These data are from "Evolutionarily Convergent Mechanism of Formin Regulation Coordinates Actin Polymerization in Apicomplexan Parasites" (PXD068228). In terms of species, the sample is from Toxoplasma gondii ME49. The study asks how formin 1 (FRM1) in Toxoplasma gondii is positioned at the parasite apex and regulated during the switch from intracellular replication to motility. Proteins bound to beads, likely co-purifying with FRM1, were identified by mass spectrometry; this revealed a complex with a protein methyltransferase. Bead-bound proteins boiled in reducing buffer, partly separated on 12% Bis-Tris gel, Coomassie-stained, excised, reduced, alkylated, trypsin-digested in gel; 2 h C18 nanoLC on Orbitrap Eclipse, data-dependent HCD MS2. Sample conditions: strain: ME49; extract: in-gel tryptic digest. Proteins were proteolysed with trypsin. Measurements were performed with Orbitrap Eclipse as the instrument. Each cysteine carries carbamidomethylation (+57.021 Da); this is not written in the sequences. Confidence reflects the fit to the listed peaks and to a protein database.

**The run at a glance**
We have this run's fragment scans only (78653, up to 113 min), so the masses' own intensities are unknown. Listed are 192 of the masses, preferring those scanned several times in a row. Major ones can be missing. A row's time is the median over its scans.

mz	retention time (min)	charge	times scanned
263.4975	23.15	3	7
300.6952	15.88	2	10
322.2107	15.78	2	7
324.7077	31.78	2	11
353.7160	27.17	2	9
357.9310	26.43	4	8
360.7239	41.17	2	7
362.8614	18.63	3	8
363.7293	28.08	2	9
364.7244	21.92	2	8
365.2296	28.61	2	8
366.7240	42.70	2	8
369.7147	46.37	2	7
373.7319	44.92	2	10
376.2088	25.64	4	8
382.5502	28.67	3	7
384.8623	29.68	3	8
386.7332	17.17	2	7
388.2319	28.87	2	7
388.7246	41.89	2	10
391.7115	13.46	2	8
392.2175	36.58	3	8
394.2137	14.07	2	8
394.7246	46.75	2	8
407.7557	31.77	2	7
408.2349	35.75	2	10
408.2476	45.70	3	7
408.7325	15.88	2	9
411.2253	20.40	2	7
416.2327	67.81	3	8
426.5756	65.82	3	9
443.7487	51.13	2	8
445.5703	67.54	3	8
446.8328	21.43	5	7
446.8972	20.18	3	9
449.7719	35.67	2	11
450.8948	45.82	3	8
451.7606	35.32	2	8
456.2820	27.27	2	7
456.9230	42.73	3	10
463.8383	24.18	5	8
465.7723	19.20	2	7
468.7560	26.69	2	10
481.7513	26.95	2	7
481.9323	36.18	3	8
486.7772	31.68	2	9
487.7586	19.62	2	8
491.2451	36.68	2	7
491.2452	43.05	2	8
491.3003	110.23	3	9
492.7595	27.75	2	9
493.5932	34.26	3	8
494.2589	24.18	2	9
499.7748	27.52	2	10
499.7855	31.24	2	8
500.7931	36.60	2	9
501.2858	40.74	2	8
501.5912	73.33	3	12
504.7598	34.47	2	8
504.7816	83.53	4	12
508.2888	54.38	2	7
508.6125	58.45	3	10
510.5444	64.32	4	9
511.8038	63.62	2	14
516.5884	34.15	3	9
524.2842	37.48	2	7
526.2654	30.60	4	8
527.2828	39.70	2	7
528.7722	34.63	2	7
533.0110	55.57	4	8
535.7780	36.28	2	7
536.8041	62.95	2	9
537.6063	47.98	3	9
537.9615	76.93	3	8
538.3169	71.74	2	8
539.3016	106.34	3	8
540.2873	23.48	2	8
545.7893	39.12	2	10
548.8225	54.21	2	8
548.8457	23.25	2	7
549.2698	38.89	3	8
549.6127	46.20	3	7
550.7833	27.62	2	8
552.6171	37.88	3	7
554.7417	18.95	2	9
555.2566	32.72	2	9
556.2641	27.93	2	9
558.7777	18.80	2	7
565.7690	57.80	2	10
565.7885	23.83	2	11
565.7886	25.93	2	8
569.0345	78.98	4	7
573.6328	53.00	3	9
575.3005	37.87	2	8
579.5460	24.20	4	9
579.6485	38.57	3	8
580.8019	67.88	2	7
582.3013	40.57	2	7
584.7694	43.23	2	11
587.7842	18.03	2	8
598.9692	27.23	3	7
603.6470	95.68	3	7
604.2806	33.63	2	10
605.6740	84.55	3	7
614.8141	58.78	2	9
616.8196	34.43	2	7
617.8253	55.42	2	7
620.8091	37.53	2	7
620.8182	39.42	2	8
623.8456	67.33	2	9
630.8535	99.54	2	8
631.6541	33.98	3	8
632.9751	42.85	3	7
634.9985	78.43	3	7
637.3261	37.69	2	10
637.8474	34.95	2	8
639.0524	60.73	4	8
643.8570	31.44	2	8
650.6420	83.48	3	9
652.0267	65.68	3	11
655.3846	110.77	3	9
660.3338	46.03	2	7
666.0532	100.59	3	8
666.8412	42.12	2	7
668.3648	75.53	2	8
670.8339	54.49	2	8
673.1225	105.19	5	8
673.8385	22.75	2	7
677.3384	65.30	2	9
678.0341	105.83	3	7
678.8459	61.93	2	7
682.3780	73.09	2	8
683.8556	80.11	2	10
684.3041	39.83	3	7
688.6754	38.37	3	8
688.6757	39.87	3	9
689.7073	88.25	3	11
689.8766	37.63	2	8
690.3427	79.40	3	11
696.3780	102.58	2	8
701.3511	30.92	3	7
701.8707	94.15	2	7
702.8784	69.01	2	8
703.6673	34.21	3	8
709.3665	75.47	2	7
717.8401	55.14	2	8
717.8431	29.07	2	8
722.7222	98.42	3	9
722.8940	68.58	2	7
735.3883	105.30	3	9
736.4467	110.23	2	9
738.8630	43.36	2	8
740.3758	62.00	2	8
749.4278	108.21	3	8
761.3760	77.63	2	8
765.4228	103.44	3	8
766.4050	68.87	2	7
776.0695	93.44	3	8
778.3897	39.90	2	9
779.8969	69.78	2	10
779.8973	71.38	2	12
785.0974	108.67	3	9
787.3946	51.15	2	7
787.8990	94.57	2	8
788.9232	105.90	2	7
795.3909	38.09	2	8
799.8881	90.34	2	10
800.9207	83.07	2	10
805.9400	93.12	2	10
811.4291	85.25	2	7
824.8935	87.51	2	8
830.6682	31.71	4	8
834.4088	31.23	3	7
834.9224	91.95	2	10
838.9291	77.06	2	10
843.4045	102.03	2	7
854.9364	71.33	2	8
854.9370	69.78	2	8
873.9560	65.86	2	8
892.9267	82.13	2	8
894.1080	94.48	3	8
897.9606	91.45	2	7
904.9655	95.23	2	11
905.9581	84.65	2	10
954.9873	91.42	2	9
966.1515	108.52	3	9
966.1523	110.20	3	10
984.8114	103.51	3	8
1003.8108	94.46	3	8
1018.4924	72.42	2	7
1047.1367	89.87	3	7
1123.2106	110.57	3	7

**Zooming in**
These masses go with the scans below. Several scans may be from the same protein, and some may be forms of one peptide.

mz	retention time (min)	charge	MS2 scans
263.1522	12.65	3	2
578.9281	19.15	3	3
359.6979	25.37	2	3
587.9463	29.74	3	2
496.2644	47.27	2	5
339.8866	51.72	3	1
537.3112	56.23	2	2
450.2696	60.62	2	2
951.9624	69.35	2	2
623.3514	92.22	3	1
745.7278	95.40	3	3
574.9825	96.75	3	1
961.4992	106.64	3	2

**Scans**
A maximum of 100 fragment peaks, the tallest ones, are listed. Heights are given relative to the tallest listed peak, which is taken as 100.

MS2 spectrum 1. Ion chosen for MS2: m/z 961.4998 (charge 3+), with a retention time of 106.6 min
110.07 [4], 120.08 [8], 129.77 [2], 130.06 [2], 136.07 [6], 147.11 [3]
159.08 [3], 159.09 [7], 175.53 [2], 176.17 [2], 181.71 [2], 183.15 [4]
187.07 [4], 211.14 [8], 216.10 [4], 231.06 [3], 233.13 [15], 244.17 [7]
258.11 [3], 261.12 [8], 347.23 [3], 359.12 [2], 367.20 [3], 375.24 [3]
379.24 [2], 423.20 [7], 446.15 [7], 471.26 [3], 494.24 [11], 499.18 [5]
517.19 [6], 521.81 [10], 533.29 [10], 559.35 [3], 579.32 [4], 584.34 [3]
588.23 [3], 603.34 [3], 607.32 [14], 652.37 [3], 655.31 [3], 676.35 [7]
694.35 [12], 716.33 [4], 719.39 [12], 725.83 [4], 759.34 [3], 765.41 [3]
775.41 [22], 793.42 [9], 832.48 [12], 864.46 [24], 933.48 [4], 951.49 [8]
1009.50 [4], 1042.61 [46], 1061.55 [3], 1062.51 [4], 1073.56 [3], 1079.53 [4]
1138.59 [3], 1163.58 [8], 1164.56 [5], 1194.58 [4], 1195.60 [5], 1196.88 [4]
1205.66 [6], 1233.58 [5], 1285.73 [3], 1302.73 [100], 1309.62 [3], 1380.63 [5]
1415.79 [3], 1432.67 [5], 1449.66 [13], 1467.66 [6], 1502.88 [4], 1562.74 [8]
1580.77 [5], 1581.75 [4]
Matched peaks: 147.11 y1 +K, 347.23 y3 +SL, 533.29 y5 +GE, 719.39 y7 +SV, 832.48 y8 +L, 1042.61 y10 +PL, 521.81 y10^2, 1205.66 y11 +Y, 603.34 y11^2, 1302.73 y12 +P, 1138.59 y22^2, 187.07 b2 +DA, 423.20 b4 +VH, 494.24 b5 +A, 607.32 b6 +L, 694.35 b7 +S, 793.42 b8 +V, 864.46 b9 +A, 951.49 b10 +S, 1079.53 b11 +Q, 1194.58 b12 +D, 1309.62 b13 +D, 655.31 b13^2, 1380.63 b14 +A, 1467.66 b15 +S, 1580.77 b16 +L, 1285.73 y12-17, 676.35 b7-18, 775.41 b8-18, 933.48 b10-18, 1061.55 b11-18, 1062.51 b11-17, 1449.66 b15-18, 725.83 b15-17^2, 1562.74 b16-18, 1073.56 b21-18^2, 1195.60 b24-17^2, 159.08 a2, 579.32 a6, 183.15 internal-LP-28, 211.14 internal-LP, 216.10 internal-SQ, 231.06 internal-DD, 233.13 internal-PY-28, 261.12 internal-PY, 359.12 internal-QDD, 446.15 internal-SQDD, 471.26 internal-LPYP, 584.34 internal-PYPLL, 110.07 Imm-H, 136.07 Imm-Y
Plausible peptides:
  DAVHALSVASQDDASLPYPLLSVGESLK (very strong, 99%)
Source protein: Nop14-like family protein (TGME49_313130, A0A125YJC1)

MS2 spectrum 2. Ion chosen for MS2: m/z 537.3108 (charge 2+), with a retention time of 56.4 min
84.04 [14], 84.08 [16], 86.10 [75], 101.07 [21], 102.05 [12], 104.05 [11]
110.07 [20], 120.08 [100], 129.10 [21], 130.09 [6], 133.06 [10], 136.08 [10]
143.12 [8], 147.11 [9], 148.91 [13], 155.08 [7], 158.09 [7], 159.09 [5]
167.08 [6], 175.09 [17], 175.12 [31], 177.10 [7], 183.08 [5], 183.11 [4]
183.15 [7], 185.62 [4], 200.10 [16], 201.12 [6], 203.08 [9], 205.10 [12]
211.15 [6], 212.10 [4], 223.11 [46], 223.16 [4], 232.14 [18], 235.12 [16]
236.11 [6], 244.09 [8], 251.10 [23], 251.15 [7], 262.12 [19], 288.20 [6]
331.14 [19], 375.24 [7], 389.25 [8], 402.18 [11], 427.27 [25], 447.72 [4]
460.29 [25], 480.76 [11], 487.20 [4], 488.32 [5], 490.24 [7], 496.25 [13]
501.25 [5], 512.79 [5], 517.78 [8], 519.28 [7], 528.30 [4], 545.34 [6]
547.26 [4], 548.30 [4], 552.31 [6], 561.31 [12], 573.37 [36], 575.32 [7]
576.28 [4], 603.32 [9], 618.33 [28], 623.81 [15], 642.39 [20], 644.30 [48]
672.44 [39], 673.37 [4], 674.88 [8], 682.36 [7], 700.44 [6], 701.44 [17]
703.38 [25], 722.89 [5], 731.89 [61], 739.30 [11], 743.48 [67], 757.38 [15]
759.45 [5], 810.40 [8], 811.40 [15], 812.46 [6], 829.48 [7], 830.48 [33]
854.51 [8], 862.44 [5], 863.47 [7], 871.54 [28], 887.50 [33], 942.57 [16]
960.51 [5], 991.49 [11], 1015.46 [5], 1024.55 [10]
Matched peaks: 175.12 y1 +R, 288.20 y2 +L, 389.25 y3 +T, 460.29 y4 +A, 573.37 y5 +L, 672.44 y6 +V, 743.48 y7 +A, 871.54 y8 +Q, 942.57 y9 +A, 203.08 b2 +MA, 331.14 b3 +Q, 402.18 b4 +A, 501.25 b5 +V, 158.09 y1-17, 854.51 y8-17, 427.27 y8-18^2, 175.09 a2, 84.04 Imm-Q-17, 86.10 Imm-L/I, 101.07 Imm-Q, 104.05 Imm-M
Plausible peptides:
  MAQAVLATLR (very strong, 99%)
Source protein: Nop14-like family protein (TGME49_313130, A0A125YJC1)
Probable co-eluting peptide: FGGLGGPHGSTPGISIR, 3+, precursor 537.29. Ions: 205.10 b2, 262.12 b3, 375.24 y3, 488.32 y4, 545.34 y5, 642.39 y6, 830.48 y8, 887.50 y9, 1024.55 y10

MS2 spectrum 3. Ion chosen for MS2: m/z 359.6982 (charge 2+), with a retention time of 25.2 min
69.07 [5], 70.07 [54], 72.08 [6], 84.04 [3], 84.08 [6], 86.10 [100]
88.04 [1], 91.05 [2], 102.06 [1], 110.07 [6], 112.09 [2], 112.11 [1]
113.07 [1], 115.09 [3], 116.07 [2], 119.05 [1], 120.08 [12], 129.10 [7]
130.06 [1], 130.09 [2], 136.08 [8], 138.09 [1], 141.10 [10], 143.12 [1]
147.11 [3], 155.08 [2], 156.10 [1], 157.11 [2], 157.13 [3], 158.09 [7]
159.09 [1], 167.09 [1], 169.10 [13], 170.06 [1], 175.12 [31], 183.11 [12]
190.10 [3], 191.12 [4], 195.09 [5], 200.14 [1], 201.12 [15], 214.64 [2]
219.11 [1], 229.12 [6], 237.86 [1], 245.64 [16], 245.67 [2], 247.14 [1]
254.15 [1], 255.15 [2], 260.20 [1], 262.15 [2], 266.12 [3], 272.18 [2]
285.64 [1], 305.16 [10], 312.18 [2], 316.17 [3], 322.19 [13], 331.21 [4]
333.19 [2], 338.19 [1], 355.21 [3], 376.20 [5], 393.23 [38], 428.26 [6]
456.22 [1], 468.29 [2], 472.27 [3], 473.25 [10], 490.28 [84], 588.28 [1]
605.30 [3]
Matched peaks: 175.12 y1 +R, 262.15 y2 +S, 376.20 y3 +N, 201.12 b2 +TV, 157.11 y1-18, 158.09 y1-17, 183.11 b2-18, 254.15 b3-18, 72.08 Imm-V, 112.09 Imm-R-17
Plausible peptides:
  TVAANSR (very weak, 35%)
Source protein: Ion channel protein (TGME49_238995, S8F7W7), if the peptide is right

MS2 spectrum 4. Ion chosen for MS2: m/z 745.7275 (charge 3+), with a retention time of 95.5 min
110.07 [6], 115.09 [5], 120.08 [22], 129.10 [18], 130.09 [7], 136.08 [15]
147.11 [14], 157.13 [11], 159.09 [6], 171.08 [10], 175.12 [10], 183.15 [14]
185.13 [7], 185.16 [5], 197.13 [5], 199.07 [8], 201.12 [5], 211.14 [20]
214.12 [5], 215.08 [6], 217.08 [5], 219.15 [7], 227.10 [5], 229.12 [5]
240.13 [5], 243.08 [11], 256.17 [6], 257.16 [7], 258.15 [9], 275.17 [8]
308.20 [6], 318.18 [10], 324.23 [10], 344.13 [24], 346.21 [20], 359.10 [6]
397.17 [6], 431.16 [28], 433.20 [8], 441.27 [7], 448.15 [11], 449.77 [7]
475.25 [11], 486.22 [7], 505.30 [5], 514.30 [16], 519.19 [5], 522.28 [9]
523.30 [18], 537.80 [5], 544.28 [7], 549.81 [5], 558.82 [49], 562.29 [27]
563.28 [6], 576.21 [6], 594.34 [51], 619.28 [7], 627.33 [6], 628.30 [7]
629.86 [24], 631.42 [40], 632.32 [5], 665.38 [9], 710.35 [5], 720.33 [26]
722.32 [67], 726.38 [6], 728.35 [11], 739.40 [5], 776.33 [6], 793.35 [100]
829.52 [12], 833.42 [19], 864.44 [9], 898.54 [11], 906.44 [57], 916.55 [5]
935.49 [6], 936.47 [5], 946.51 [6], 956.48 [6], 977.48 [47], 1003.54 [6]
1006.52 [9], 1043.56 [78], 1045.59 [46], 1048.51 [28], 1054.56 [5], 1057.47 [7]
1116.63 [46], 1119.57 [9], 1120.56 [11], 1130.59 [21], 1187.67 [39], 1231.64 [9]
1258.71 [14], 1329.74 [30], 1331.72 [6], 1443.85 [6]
Matched peaks: 147.11 y1 +K, 275.17 y2 +Q, 346.21 y3 +A, 475.25 y4 +E, 562.29 y5 +S, 722.32 y6 +C, 793.35 y7 +A, 397.17 y7^2, 906.44 y8 +L, 977.48 y9 +A, 1048.51 y10 +A, 956.48 y19^2, 211.14 b2 +LP, 324.23 b3 +L, 631.42 b6 +PPL, 829.52 b8 +PT, 916.55 b9 +S, 1045.59 b10 +E, 1116.63 b11 +A, 1187.67 b12 +A, 1258.71 b13 +A, 1329.74 b14 +A, 129.10 y1-18, 130.09 y1-17, 257.16 y2-18, 258.15 y2-17, 544.28 y5-18, 776.33 y7-17, 898.54 b9-18, 183.15 a2, 157.13 internal-AL-28, 185.13 internal-AL, 199.07 internal-SE-18, 214.12 internal-AAA, 217.08 internal-SE, 256.17 internal-AAL, 308.20 internal-PLP, 448.15 internal-ACSE, 486.22 internal-PTSEA
Plausible peptides:
  LPLPPLPTSEAAAALACSEAQK (moderate, 65%)
  PLLPPLPTSEAAAALACSEAQK (very weak, 35%)
Two adjacent residues could be the other way round.
Source protein: Nop14-like family protein (TGME49_313130, A0A125YJC1), if the peptide is right

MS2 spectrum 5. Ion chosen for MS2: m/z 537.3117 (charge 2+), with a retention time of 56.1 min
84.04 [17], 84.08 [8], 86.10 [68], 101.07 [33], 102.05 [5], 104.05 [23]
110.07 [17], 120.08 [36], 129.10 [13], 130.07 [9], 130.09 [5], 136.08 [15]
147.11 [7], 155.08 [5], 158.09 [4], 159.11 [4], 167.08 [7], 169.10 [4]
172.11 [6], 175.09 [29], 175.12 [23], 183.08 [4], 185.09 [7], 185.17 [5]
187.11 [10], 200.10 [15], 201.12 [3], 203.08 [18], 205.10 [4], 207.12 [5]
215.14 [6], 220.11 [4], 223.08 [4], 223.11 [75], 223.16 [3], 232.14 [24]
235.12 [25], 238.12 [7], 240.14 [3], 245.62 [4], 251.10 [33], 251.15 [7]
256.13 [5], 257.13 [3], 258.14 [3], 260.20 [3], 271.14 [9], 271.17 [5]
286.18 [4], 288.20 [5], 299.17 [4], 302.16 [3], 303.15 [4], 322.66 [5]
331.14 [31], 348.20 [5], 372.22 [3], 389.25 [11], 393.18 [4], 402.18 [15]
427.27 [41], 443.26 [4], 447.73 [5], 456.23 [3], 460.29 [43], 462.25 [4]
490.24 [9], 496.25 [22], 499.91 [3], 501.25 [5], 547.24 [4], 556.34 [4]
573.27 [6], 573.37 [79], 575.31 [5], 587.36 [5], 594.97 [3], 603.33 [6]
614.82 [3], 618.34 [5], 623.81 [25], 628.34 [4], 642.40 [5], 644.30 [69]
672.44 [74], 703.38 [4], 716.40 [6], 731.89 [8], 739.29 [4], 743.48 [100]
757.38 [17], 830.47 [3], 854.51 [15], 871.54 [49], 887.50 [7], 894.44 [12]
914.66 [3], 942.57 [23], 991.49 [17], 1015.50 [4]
Same precursor as scan 2 and at about the same time. The peaks in common include scan 2's y2, y3, y4, y5, y6, y7, y8 and y9.
Matched peaks: 175.12 y1 +R, 288.20 y2 +L, 389.25 y3 +T, 460.29 y4 +A, 573.37 y5 +L, 672.44 y6 +V, 743.48 y7 +A, 871.54 y8 +Q, 942.57 y9 +A, 203.08 b2 +MA, 331.14 b3 +Q, 402.18 b4 +A, 501.25 b5 +V, 158.09 y1-17, 271.17 y2-17, 372.22 y3-17, 443.26 y4-17, 556.34 y5-17, 854.51 y8-17, 427.27 y8-18^2, 175.09 a2, 303.15 a3, 172.11 internal-AQ-28, 200.10 internal-AQ, 215.14 internal-TL, 271.14 internal-AQA, 286.18 internal-LAT, 299.17 internal-QAV, 84.04 Imm-Q-17, 86.10 Imm-L/I, 101.07 Imm-Q, 104.05 Imm-M
Plausible peptides:
  MAQAVLATLR (very strong, 99%)
Source protein: Nop14-like family protein (TGME49_313130, A0A125YJC1)

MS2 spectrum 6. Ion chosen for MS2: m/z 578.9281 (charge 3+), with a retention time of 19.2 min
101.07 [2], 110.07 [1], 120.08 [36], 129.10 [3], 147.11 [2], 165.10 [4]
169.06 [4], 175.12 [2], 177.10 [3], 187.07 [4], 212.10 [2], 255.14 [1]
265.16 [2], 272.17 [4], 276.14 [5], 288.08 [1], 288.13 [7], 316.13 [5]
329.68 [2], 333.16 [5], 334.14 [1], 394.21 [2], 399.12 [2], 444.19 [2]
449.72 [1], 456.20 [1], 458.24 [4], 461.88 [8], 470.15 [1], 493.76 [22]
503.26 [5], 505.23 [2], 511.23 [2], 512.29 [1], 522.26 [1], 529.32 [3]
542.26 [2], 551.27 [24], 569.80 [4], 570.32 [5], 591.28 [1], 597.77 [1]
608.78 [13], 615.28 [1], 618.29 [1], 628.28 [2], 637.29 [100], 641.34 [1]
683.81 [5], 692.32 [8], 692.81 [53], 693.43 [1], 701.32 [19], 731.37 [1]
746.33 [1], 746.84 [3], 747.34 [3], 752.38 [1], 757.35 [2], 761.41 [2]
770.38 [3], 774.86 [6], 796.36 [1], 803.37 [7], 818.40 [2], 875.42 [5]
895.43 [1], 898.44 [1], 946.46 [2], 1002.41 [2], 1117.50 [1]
Matched peaks: 175.12 y1 +R, 272.17 y2 +P, 529.32 y4 +TR, 265.16 y4^2, 329.68 y5^2 +E, 394.21 y6^2 +E, 458.24 y7^2 +Q, 493.76 y8^2 +A, 551.27 y9^2 +D, 608.78 y10^2 +D, 637.29 y11^2 +G, 701.32 y12^2 +Q, 774.86 y13^2 +F, 803.37 y14^2 +G, 187.07 b2 +EG, 334.14 b3 +F, 255.14 y2-17, 512.29 y4-17, 641.34 y5-17, 770.38 y6-17, 898.44 y7-17, 449.72 y7-17^2, 542.26 y9-18^2, 628.28 y11-18^2, 692.32 y12-18^2, 692.81 y12-17^2, 169.06 b2-18, 316.13 b3-18, 444.19 b4-18, 276.14 internal-FQ, 288.08 internal-GDD, 333.16 internal-GFQ, 101.07 Imm-Q, 120.08 Imm-F
Plausible peptides:
  EGFQGDDAQEETRPR (very strong, 99%)
Source protein: Nop14-like family protein (TGME49_313130, A0A125YJC1)

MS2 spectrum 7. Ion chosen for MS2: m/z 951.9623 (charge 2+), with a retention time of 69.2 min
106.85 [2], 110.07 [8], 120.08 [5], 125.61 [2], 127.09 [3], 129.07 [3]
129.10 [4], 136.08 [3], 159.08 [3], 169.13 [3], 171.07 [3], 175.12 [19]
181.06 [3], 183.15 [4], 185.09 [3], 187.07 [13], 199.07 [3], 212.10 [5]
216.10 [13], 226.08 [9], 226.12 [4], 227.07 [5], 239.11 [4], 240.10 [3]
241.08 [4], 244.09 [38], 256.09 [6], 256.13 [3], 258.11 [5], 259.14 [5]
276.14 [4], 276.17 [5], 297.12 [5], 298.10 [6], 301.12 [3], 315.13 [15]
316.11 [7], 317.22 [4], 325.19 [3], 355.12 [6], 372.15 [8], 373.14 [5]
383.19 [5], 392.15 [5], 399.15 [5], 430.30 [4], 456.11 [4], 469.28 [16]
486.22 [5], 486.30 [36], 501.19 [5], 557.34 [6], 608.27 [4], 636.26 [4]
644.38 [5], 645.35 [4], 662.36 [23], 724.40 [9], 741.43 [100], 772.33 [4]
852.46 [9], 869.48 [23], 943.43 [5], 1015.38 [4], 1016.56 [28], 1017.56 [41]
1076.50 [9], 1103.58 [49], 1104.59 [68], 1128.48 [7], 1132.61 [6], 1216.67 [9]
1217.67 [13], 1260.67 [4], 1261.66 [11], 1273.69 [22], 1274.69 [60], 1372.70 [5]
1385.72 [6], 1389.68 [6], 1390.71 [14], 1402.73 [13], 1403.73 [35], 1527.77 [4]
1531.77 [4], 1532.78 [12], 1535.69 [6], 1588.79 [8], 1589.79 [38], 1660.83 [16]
Matched peaks: 175.12 y1 +R, 276.17 y2 +T, 486.30 y4 +PL, 557.34 y5 +A, 644.38 y6 +S, 741.43 y7 +P, 869.48 y8 +Q, 1016.56 y9 +F, 1103.58 y10 +S, 1216.67 y11 +L, 1273.69 y12 +G, 1402.73 y13 +E, 1531.77 y14 +E, 1588.79 y15 +G, 244.09 b2 +NE, 315.13 b3 +A, 372.15 b4 +G, 501.19 b5 +E, 259.14 y2-17, 469.28 y4-17, 724.40 y7-17, 852.46 y8-17, 1385.72 y13-17, 226.08 b2-18, 227.07 b2-17, 297.12 b3-18, 298.10 b3-17, 355.12 b4-17, 216.10 a2, 129.07 internal-AG, 159.08 internal-SA, 185.09 internal-PS, 187.07 internal-GE, 226.12 internal-QP, 240.10 internal-EAG-18, 258.11 internal-EAG, 276.14 internal-FQ, 316.11 internal-GEE, 120.08 Imm-F, 1217.67 y11 13C
Plausible peptides:
  NEAGEEGLSFQPSAPLTR (very strong, 99%)
Source protein: Nop14-like family protein (TGME49_313130, A0A125YJC1)

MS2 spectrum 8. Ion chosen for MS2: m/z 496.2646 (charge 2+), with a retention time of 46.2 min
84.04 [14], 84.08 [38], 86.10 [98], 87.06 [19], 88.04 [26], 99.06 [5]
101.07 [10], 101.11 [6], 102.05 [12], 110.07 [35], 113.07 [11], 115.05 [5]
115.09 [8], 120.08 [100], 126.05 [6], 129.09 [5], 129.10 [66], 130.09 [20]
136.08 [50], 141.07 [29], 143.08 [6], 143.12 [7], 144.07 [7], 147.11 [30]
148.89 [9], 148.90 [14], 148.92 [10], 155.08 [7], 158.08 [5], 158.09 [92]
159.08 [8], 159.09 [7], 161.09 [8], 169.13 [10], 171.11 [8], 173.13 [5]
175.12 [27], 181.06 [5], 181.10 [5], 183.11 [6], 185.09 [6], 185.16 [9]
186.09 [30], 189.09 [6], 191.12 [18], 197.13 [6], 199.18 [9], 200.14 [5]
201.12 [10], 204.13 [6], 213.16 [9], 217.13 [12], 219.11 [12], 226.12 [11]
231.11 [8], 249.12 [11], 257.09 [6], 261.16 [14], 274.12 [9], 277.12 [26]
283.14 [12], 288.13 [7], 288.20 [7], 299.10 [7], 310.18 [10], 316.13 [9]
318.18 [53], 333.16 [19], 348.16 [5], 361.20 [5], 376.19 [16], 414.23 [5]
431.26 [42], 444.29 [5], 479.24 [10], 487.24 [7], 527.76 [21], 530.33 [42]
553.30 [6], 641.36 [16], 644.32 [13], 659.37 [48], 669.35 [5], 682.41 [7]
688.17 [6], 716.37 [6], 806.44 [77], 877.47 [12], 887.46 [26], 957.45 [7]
Matched peaks: 147.11 y1 +K, 261.16 y2 +N, 318.18 y3 +G, 431.26 y4 +L, 530.33 y5 +V, 659.37 y6 +E, 806.44 y7 +F, 877.47 y8 +A, 186.09 b2 +NA, 333.16 b3 +F, 129.10 y1-18, 130.09 y1-17, 414.23 y4-17, 641.36 y6-18, 316.13 b3-17, 87.06 a1, 158.09 a2, 143.12 internal-LG-28, 171.11 internal-LG, 185.16 internal-VL-28, 191.12 internal-AF-28, 213.16 internal-VL, 219.11 internal-AF, 249.12 internal-FE-28, 277.12 internal-FE, 348.16 internal-AFE, 376.19 internal-FEV, 84.04 Imm-E-18, 84.08 Imm-K-17, 86.10 Imm-L/I, 101.11 Imm-K, 102.05 Imm-E, 120.08 Imm-F
Plausible peptides:
  NAFEVLGNK (very strong, 99%)
Source protein: Nop14-like family protein (TGME49_313130, A0A125YJC1)

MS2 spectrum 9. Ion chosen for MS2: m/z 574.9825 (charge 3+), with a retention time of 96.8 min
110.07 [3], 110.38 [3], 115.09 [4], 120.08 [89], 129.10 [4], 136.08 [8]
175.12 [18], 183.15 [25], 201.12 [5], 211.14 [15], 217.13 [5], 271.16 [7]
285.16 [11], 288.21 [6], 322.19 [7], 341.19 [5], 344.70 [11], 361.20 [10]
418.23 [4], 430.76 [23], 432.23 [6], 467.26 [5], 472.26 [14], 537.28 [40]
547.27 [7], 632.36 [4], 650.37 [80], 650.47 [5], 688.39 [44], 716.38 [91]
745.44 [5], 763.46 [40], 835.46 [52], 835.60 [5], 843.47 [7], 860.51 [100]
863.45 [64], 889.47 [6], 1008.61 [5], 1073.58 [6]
Matched peaks: 175.12 y1 +R, 322.19 y2 +F, 537.28 y4 +TN, 650.37 y5 +L, 763.46 y6 +L, 860.51 y7 +P, 430.76 y7^2, 472.26 b4, 285.16 b5^2 +P, 716.38 b6 +F, 863.45 b7 +F, 432.23 b7^2, 1073.58 b9 +PL, 632.36 y5-18, 745.44 y6-18, 843.47 y7-17, 688.39 a6, 835.46 a7, 183.15 internal-PL-28, 211.14 internal-PL, 120.08 Imm-F
Plausible peptides:
  LRDSPFFPLLTNFR (very strong, 99%)
Source protein: Nop14-like family protein (TGME49_313130, A0A125YJC1)

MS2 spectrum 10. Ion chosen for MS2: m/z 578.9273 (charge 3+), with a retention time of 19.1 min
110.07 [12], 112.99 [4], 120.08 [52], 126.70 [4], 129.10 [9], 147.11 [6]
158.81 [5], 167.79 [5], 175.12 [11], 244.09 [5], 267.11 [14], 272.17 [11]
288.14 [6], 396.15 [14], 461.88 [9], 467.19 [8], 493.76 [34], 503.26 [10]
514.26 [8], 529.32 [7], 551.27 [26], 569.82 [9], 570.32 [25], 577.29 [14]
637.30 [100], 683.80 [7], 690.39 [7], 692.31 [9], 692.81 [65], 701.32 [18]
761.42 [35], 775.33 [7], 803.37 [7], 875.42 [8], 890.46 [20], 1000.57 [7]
The same precursor as scan 6 and at about the same time. Shared peaks include that scan's y1, y2, y4, y8^2, y9^2, y11^2, y12^2 and y14^2.
Matched peaks: 175.12 y1 +R, 272.17 y2 +P, 529.32 y4 +TR, 493.76 y8^2, 551.27 y9^2 +D, 637.30 y11^2 +GD, 701.32 y12^2 +Q, 803.37 y14^2 +GF, 692.31 y12-18^2, 692.81 y12-17^2, 120.08 Imm-F
Plausible peptides:
  EGFQGDDAQEETRPR (very strong, 99%)
Source protein: Nop14-like family protein (TGME49_313130, A0A125YJC1)

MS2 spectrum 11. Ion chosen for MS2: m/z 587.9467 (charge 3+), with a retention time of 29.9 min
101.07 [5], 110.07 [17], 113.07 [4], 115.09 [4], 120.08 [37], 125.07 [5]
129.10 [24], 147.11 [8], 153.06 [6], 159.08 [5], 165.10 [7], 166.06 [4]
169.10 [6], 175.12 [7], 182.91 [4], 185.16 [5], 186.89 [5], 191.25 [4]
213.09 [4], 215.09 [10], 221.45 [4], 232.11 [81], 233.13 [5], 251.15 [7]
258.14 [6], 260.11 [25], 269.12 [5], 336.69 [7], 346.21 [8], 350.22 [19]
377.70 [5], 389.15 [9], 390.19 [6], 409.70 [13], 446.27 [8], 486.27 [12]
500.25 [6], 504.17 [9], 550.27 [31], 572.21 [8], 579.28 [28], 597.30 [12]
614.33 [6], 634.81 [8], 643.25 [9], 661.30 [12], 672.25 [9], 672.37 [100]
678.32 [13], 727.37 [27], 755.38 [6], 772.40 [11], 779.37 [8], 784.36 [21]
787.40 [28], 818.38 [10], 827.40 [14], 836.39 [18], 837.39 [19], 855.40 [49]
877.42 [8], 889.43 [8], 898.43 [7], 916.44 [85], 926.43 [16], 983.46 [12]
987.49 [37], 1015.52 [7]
Matched peaks: 147.11 y1 +K, 346.21 y3 +AQ, 550.27 y5 +GM[Oxidation], 678.32 y6 +Q, 779.37 y7 +T, 390.19 y7^2, 836.39 y8 +G, 350.22 b3 +VLH, 784.36 b7, 855.40 b8 +A, 926.43 b9 +A, 983.46 b10 +G, 129.10 y1-18, 258.14 y2-17, 486.27 y5-64, 661.30 y6-17, 772.40 y8-64, 818.38 y8-18, 409.70 y8-18^2, 889.43 y9-18, 837.39 b8-18, 185.16 a2, 101.07 Imm-Q, 110.07 Imm-H, 120.08 Imm-F
Plausible peptides:
  VLHFGDDAAGTQGM[Oxidation]AQK (very strong, 99%)
Source protein: Nop14-like family protein (TGME49_313130, A0A125YJC1)

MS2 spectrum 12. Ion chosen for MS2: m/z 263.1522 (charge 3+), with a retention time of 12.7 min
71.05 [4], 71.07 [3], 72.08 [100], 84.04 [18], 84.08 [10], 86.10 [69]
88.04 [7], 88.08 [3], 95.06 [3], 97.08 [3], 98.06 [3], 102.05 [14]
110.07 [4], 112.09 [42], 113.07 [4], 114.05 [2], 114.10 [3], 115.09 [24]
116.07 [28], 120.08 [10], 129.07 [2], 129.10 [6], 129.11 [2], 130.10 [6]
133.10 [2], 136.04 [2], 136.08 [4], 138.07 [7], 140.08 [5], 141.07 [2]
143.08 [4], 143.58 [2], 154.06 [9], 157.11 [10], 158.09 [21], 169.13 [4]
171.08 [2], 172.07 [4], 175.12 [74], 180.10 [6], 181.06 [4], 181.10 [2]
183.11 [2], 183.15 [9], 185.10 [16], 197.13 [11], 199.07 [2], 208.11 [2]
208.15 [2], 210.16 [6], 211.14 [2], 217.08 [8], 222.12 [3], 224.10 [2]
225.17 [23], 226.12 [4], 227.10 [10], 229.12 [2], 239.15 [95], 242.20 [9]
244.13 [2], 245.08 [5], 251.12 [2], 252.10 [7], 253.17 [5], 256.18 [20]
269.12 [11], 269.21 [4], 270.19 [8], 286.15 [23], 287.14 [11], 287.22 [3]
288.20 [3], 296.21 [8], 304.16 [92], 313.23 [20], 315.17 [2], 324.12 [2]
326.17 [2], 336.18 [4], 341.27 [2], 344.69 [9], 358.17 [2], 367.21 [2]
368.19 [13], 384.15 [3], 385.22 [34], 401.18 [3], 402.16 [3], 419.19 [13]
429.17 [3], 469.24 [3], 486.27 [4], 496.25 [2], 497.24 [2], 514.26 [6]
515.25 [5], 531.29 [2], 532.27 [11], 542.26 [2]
Matched peaks: none
Plausible peptides: unassigned

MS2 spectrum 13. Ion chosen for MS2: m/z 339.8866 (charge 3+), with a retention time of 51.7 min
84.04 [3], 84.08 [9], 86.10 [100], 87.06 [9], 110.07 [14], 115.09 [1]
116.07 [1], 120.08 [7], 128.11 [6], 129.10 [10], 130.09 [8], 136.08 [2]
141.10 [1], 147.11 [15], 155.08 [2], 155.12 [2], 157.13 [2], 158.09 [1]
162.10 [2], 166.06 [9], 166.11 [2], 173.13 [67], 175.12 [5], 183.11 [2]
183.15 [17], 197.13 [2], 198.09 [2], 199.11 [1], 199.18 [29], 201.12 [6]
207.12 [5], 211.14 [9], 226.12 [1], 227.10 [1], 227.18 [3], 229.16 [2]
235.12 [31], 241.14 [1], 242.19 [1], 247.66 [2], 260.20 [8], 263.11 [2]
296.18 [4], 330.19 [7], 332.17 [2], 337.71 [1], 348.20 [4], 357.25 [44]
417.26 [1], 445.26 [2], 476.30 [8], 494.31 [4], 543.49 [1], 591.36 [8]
Matched peaks: 147.11 y1 +K, 260.20 y2 +L, 357.25 y3 +P, 494.31 y4 +H, 247.66 y4^2, 591.36 y5 +P, 296.18 y5^2, 201.12 b2 +SL, 129.10 y1-18, 130.09 y1-17, 242.19 y2-18, 476.30 y4-18, 183.11 b2-18, 173.13 a2, 183.15 internal-LP-28, 199.18 internal-LL-28, 207.12 internal-PH-28, 211.14 internal-LP, 227.18 internal-LL, 235.12 internal-PH, 332.17 internal-PHP, 348.20 internal-LPH, 445.26 internal-LPHP, 84.08 Imm-K-17, 86.10 Imm-L/I, 110.07 Imm-H
Plausible peptides:
  SLLLPHPLK (very strong, 99%)
Source protein: Nop14-like family protein (TGME49_313130, A0A125YJC1)

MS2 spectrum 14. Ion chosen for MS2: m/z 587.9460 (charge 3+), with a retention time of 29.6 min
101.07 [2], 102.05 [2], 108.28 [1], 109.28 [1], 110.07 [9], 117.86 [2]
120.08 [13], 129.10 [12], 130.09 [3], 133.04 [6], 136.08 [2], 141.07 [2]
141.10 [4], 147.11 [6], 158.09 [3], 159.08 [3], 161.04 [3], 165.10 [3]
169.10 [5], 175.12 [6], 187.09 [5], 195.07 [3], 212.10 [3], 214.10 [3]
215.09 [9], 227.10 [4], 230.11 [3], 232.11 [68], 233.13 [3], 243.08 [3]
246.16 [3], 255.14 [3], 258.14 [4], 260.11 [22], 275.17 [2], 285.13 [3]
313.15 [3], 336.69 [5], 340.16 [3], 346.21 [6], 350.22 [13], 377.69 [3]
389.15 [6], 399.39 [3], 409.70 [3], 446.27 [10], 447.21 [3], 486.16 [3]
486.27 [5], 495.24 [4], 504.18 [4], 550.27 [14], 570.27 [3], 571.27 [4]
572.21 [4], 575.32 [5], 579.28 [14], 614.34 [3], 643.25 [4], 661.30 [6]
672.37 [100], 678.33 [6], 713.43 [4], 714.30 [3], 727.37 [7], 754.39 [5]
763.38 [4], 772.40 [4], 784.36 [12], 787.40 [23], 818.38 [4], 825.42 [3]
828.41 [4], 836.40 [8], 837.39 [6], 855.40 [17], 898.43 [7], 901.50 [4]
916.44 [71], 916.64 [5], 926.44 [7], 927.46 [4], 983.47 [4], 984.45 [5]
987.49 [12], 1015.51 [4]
Same precursor as scan 11 and at about the same time. Recurring here: that scan's b8, b9, b10, y1, y3, y5, y6 and y8.
Matched peaks: 147.11 y1 +K, 275.17 y2 +Q, 346.21 y3 +A, 550.27 y5 +GM[Oxidation], 678.33 y6 +Q, 836.40 y8 +GT, 350.22 b3 +VLH, 784.36 b7, 855.40 b8 +A, 926.44 b9 +A, 983.47 b10 +G, 129.10 y1-18, 130.09 y1-17, 258.14 y2-17, 486.27 y5-64, 661.30 y6-17, 818.38 y8-18, 409.70 y8-18^2, 837.39 b8-18, 212.10 internal-AGT-18, 230.11 internal-AGT, 101.07 Imm-Q, 110.07 Imm-H, 120.08 Imm-F
Plausible peptides:
  VLHFGDDAAGTQGM[Oxidation]AQK (very strong, 99%)
Source protein: Nop14-like family protein (TGME49_313130, A0A125YJC1)

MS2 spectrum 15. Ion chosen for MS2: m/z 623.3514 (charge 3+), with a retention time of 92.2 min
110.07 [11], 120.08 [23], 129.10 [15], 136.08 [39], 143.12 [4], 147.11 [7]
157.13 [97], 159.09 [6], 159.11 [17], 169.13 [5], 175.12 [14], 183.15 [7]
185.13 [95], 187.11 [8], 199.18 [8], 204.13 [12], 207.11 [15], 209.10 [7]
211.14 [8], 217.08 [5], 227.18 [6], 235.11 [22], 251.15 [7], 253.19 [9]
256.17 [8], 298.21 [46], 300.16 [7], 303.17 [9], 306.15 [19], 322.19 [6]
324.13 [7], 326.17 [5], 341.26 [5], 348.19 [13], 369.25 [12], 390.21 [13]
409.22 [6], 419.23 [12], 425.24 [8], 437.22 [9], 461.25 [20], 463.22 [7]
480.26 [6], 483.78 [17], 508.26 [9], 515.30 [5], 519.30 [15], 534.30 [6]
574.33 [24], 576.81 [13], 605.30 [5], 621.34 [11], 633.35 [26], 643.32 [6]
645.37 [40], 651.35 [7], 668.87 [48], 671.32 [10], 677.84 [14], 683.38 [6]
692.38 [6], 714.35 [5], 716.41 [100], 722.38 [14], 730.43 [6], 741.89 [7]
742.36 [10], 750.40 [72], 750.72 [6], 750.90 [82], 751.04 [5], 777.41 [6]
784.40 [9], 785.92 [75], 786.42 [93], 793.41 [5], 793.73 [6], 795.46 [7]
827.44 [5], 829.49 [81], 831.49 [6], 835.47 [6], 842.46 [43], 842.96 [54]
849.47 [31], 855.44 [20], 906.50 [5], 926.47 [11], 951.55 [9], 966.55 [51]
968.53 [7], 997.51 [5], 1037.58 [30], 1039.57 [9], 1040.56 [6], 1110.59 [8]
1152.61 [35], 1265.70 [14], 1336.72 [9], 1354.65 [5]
Matched peaks: 175.12 y1 +R, 390.21 y3 +SQ, 461.25 y4 +A, 574.33 y5 +L, 645.37 y6 +A, 716.41 y7 +A, 829.49 y8 +L, 966.55 y9 +H, 483.78 y9^2, 1037.58 y10 +A, 519.30 y10^2, 1152.61 y11 +D, 576.81 y11^2, 1265.70 y12 +L, 633.35 y12^2, 1336.72 y13 +A, 668.87 y13^2, 750.40 y14^2 +Y, 785.92 y15^2 +A, 842.46 y16^2 +L, 185.13 b2 +AL, 298.21 b3 +L, 369.25 b4 +A, 741.89 y14-17^2, 777.41 y15-17^2, 157.13 a2, 341.26 a4, 199.18 internal-LL-28, 207.11 internal-AY-28, 209.10 internal-AH, 227.18 internal-LL, 235.11 internal-AY, 251.15 internal-HL, 256.17 internal-LAA, 300.16 internal-ALD, 306.15 internal-AYA, 322.19 internal-AHL, 324.13 internal-DAH, 348.19 internal-LAY, 419.23 internal-LAYA, 437.22 internal-LDAH, 463.22 internal-YALD, 110.07 Imm-H, 136.08 Imm-Y, 750.90 y14^2 13C, 786.42 y15^2 13C, 842.96 y16^2 13C
Plausible peptides:
  ALLAYALDAHLAALASQR (very strong, 99%)
Source protein: Nop14-like family protein (TGME49_313130, A0A125YJC1)

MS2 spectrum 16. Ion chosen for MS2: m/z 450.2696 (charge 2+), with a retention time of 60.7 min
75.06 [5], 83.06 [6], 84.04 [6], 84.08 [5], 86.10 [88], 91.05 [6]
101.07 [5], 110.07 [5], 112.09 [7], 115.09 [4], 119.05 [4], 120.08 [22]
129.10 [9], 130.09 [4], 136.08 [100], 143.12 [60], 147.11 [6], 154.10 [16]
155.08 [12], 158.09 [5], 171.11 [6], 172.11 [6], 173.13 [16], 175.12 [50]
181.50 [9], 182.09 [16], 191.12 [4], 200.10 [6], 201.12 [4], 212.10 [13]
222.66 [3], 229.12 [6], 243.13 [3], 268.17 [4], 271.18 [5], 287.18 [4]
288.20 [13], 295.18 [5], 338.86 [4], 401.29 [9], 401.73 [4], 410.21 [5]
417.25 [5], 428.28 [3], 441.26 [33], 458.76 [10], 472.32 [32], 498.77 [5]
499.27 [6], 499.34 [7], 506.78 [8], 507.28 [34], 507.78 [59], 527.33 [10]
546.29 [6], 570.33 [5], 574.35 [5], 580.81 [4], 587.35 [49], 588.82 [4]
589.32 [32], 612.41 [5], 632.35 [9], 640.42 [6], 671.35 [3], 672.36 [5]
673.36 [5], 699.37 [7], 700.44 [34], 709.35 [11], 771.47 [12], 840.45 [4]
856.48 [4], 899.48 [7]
Matched peaks: 175.12 y1 +R, 288.20 y2 +L, 401.29 y3 +L, 472.32 y4 +A, 587.35 y5 +D, 700.44 y6 +L, 771.47 y7 +A, 200.10 b2 +QA, 158.09 y1-17, 271.18 y2-17, 182.09 b2-18, 295.18 b3-18, 410.21 b4-18, 101.07 a1, 172.11 a2, 441.26 prec-18^2, 84.04 Imm-Q-17, 86.10 Imm-L/I, 112.09 Imm-R-17
Plausible peptides:
  QALDALLR (very strong, 99%)
Source protein: Nop14-like family protein (TGME49_313130, A0A125YJC1)

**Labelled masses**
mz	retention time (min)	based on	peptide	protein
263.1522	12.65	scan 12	unknown	-
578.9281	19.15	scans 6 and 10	EGFQGDDAQEETRPR	Nop14-like family protein (A0A125YJC1)
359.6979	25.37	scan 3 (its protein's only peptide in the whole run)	TVAANSR (only a guess)	Ion channel protein (S8F7W7), if the peptide is right (rests on one peptide)
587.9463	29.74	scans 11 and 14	VLHFGDDAAGTQGM[Oxidation]AQK	Nop14-like family protein (A0A125YJC1)
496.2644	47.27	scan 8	NAFEVLGNK	Nop14-like family protein (A0A125YJC1)
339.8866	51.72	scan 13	SLLLPHPLK	Nop14-like family protein (A0A125YJC1)
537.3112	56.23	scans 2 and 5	MAQAVLATLR	Nop14-like family protein (A0A125YJC1)
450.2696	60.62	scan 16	QALDALLR	Nop14-like family protein (A0A125YJC1)
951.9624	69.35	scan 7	NEAGEEGLSFQPSAPLTR	Nop14-like family protein (A0A125YJC1)
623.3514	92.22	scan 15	ALLAYALDAHLAALASQR	Nop14-like family protein (A0A125YJC1)
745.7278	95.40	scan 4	LPLPPLPTSEAAAALACSEAQK (uncertain)	Nop14-like family protein (A0A125YJC1), if the peptide is right
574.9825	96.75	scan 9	LRDSPFFPLLTNFR	Nop14-like family protein (A0A125YJC1)
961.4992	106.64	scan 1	DAVHALSVASQDDASLPYPLLSVGESLK	Nop14-like family protein (A0A125YJC1)

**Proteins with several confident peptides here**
- Scans 1, 2, 5, 6, 7, 8, 9, 10, 11, 13, 14, 15 and 16: 10 peptides of Nop14-like family protein (TGME49_313130, A0A125YJC1). These scans cover residues 15-23, 165-179, 234-241, 549-566, 571-579, 590-606, 615-632, 721-748, 958-967 and 1033-1046 of its 1204 residues. Scan 4 may belong here too.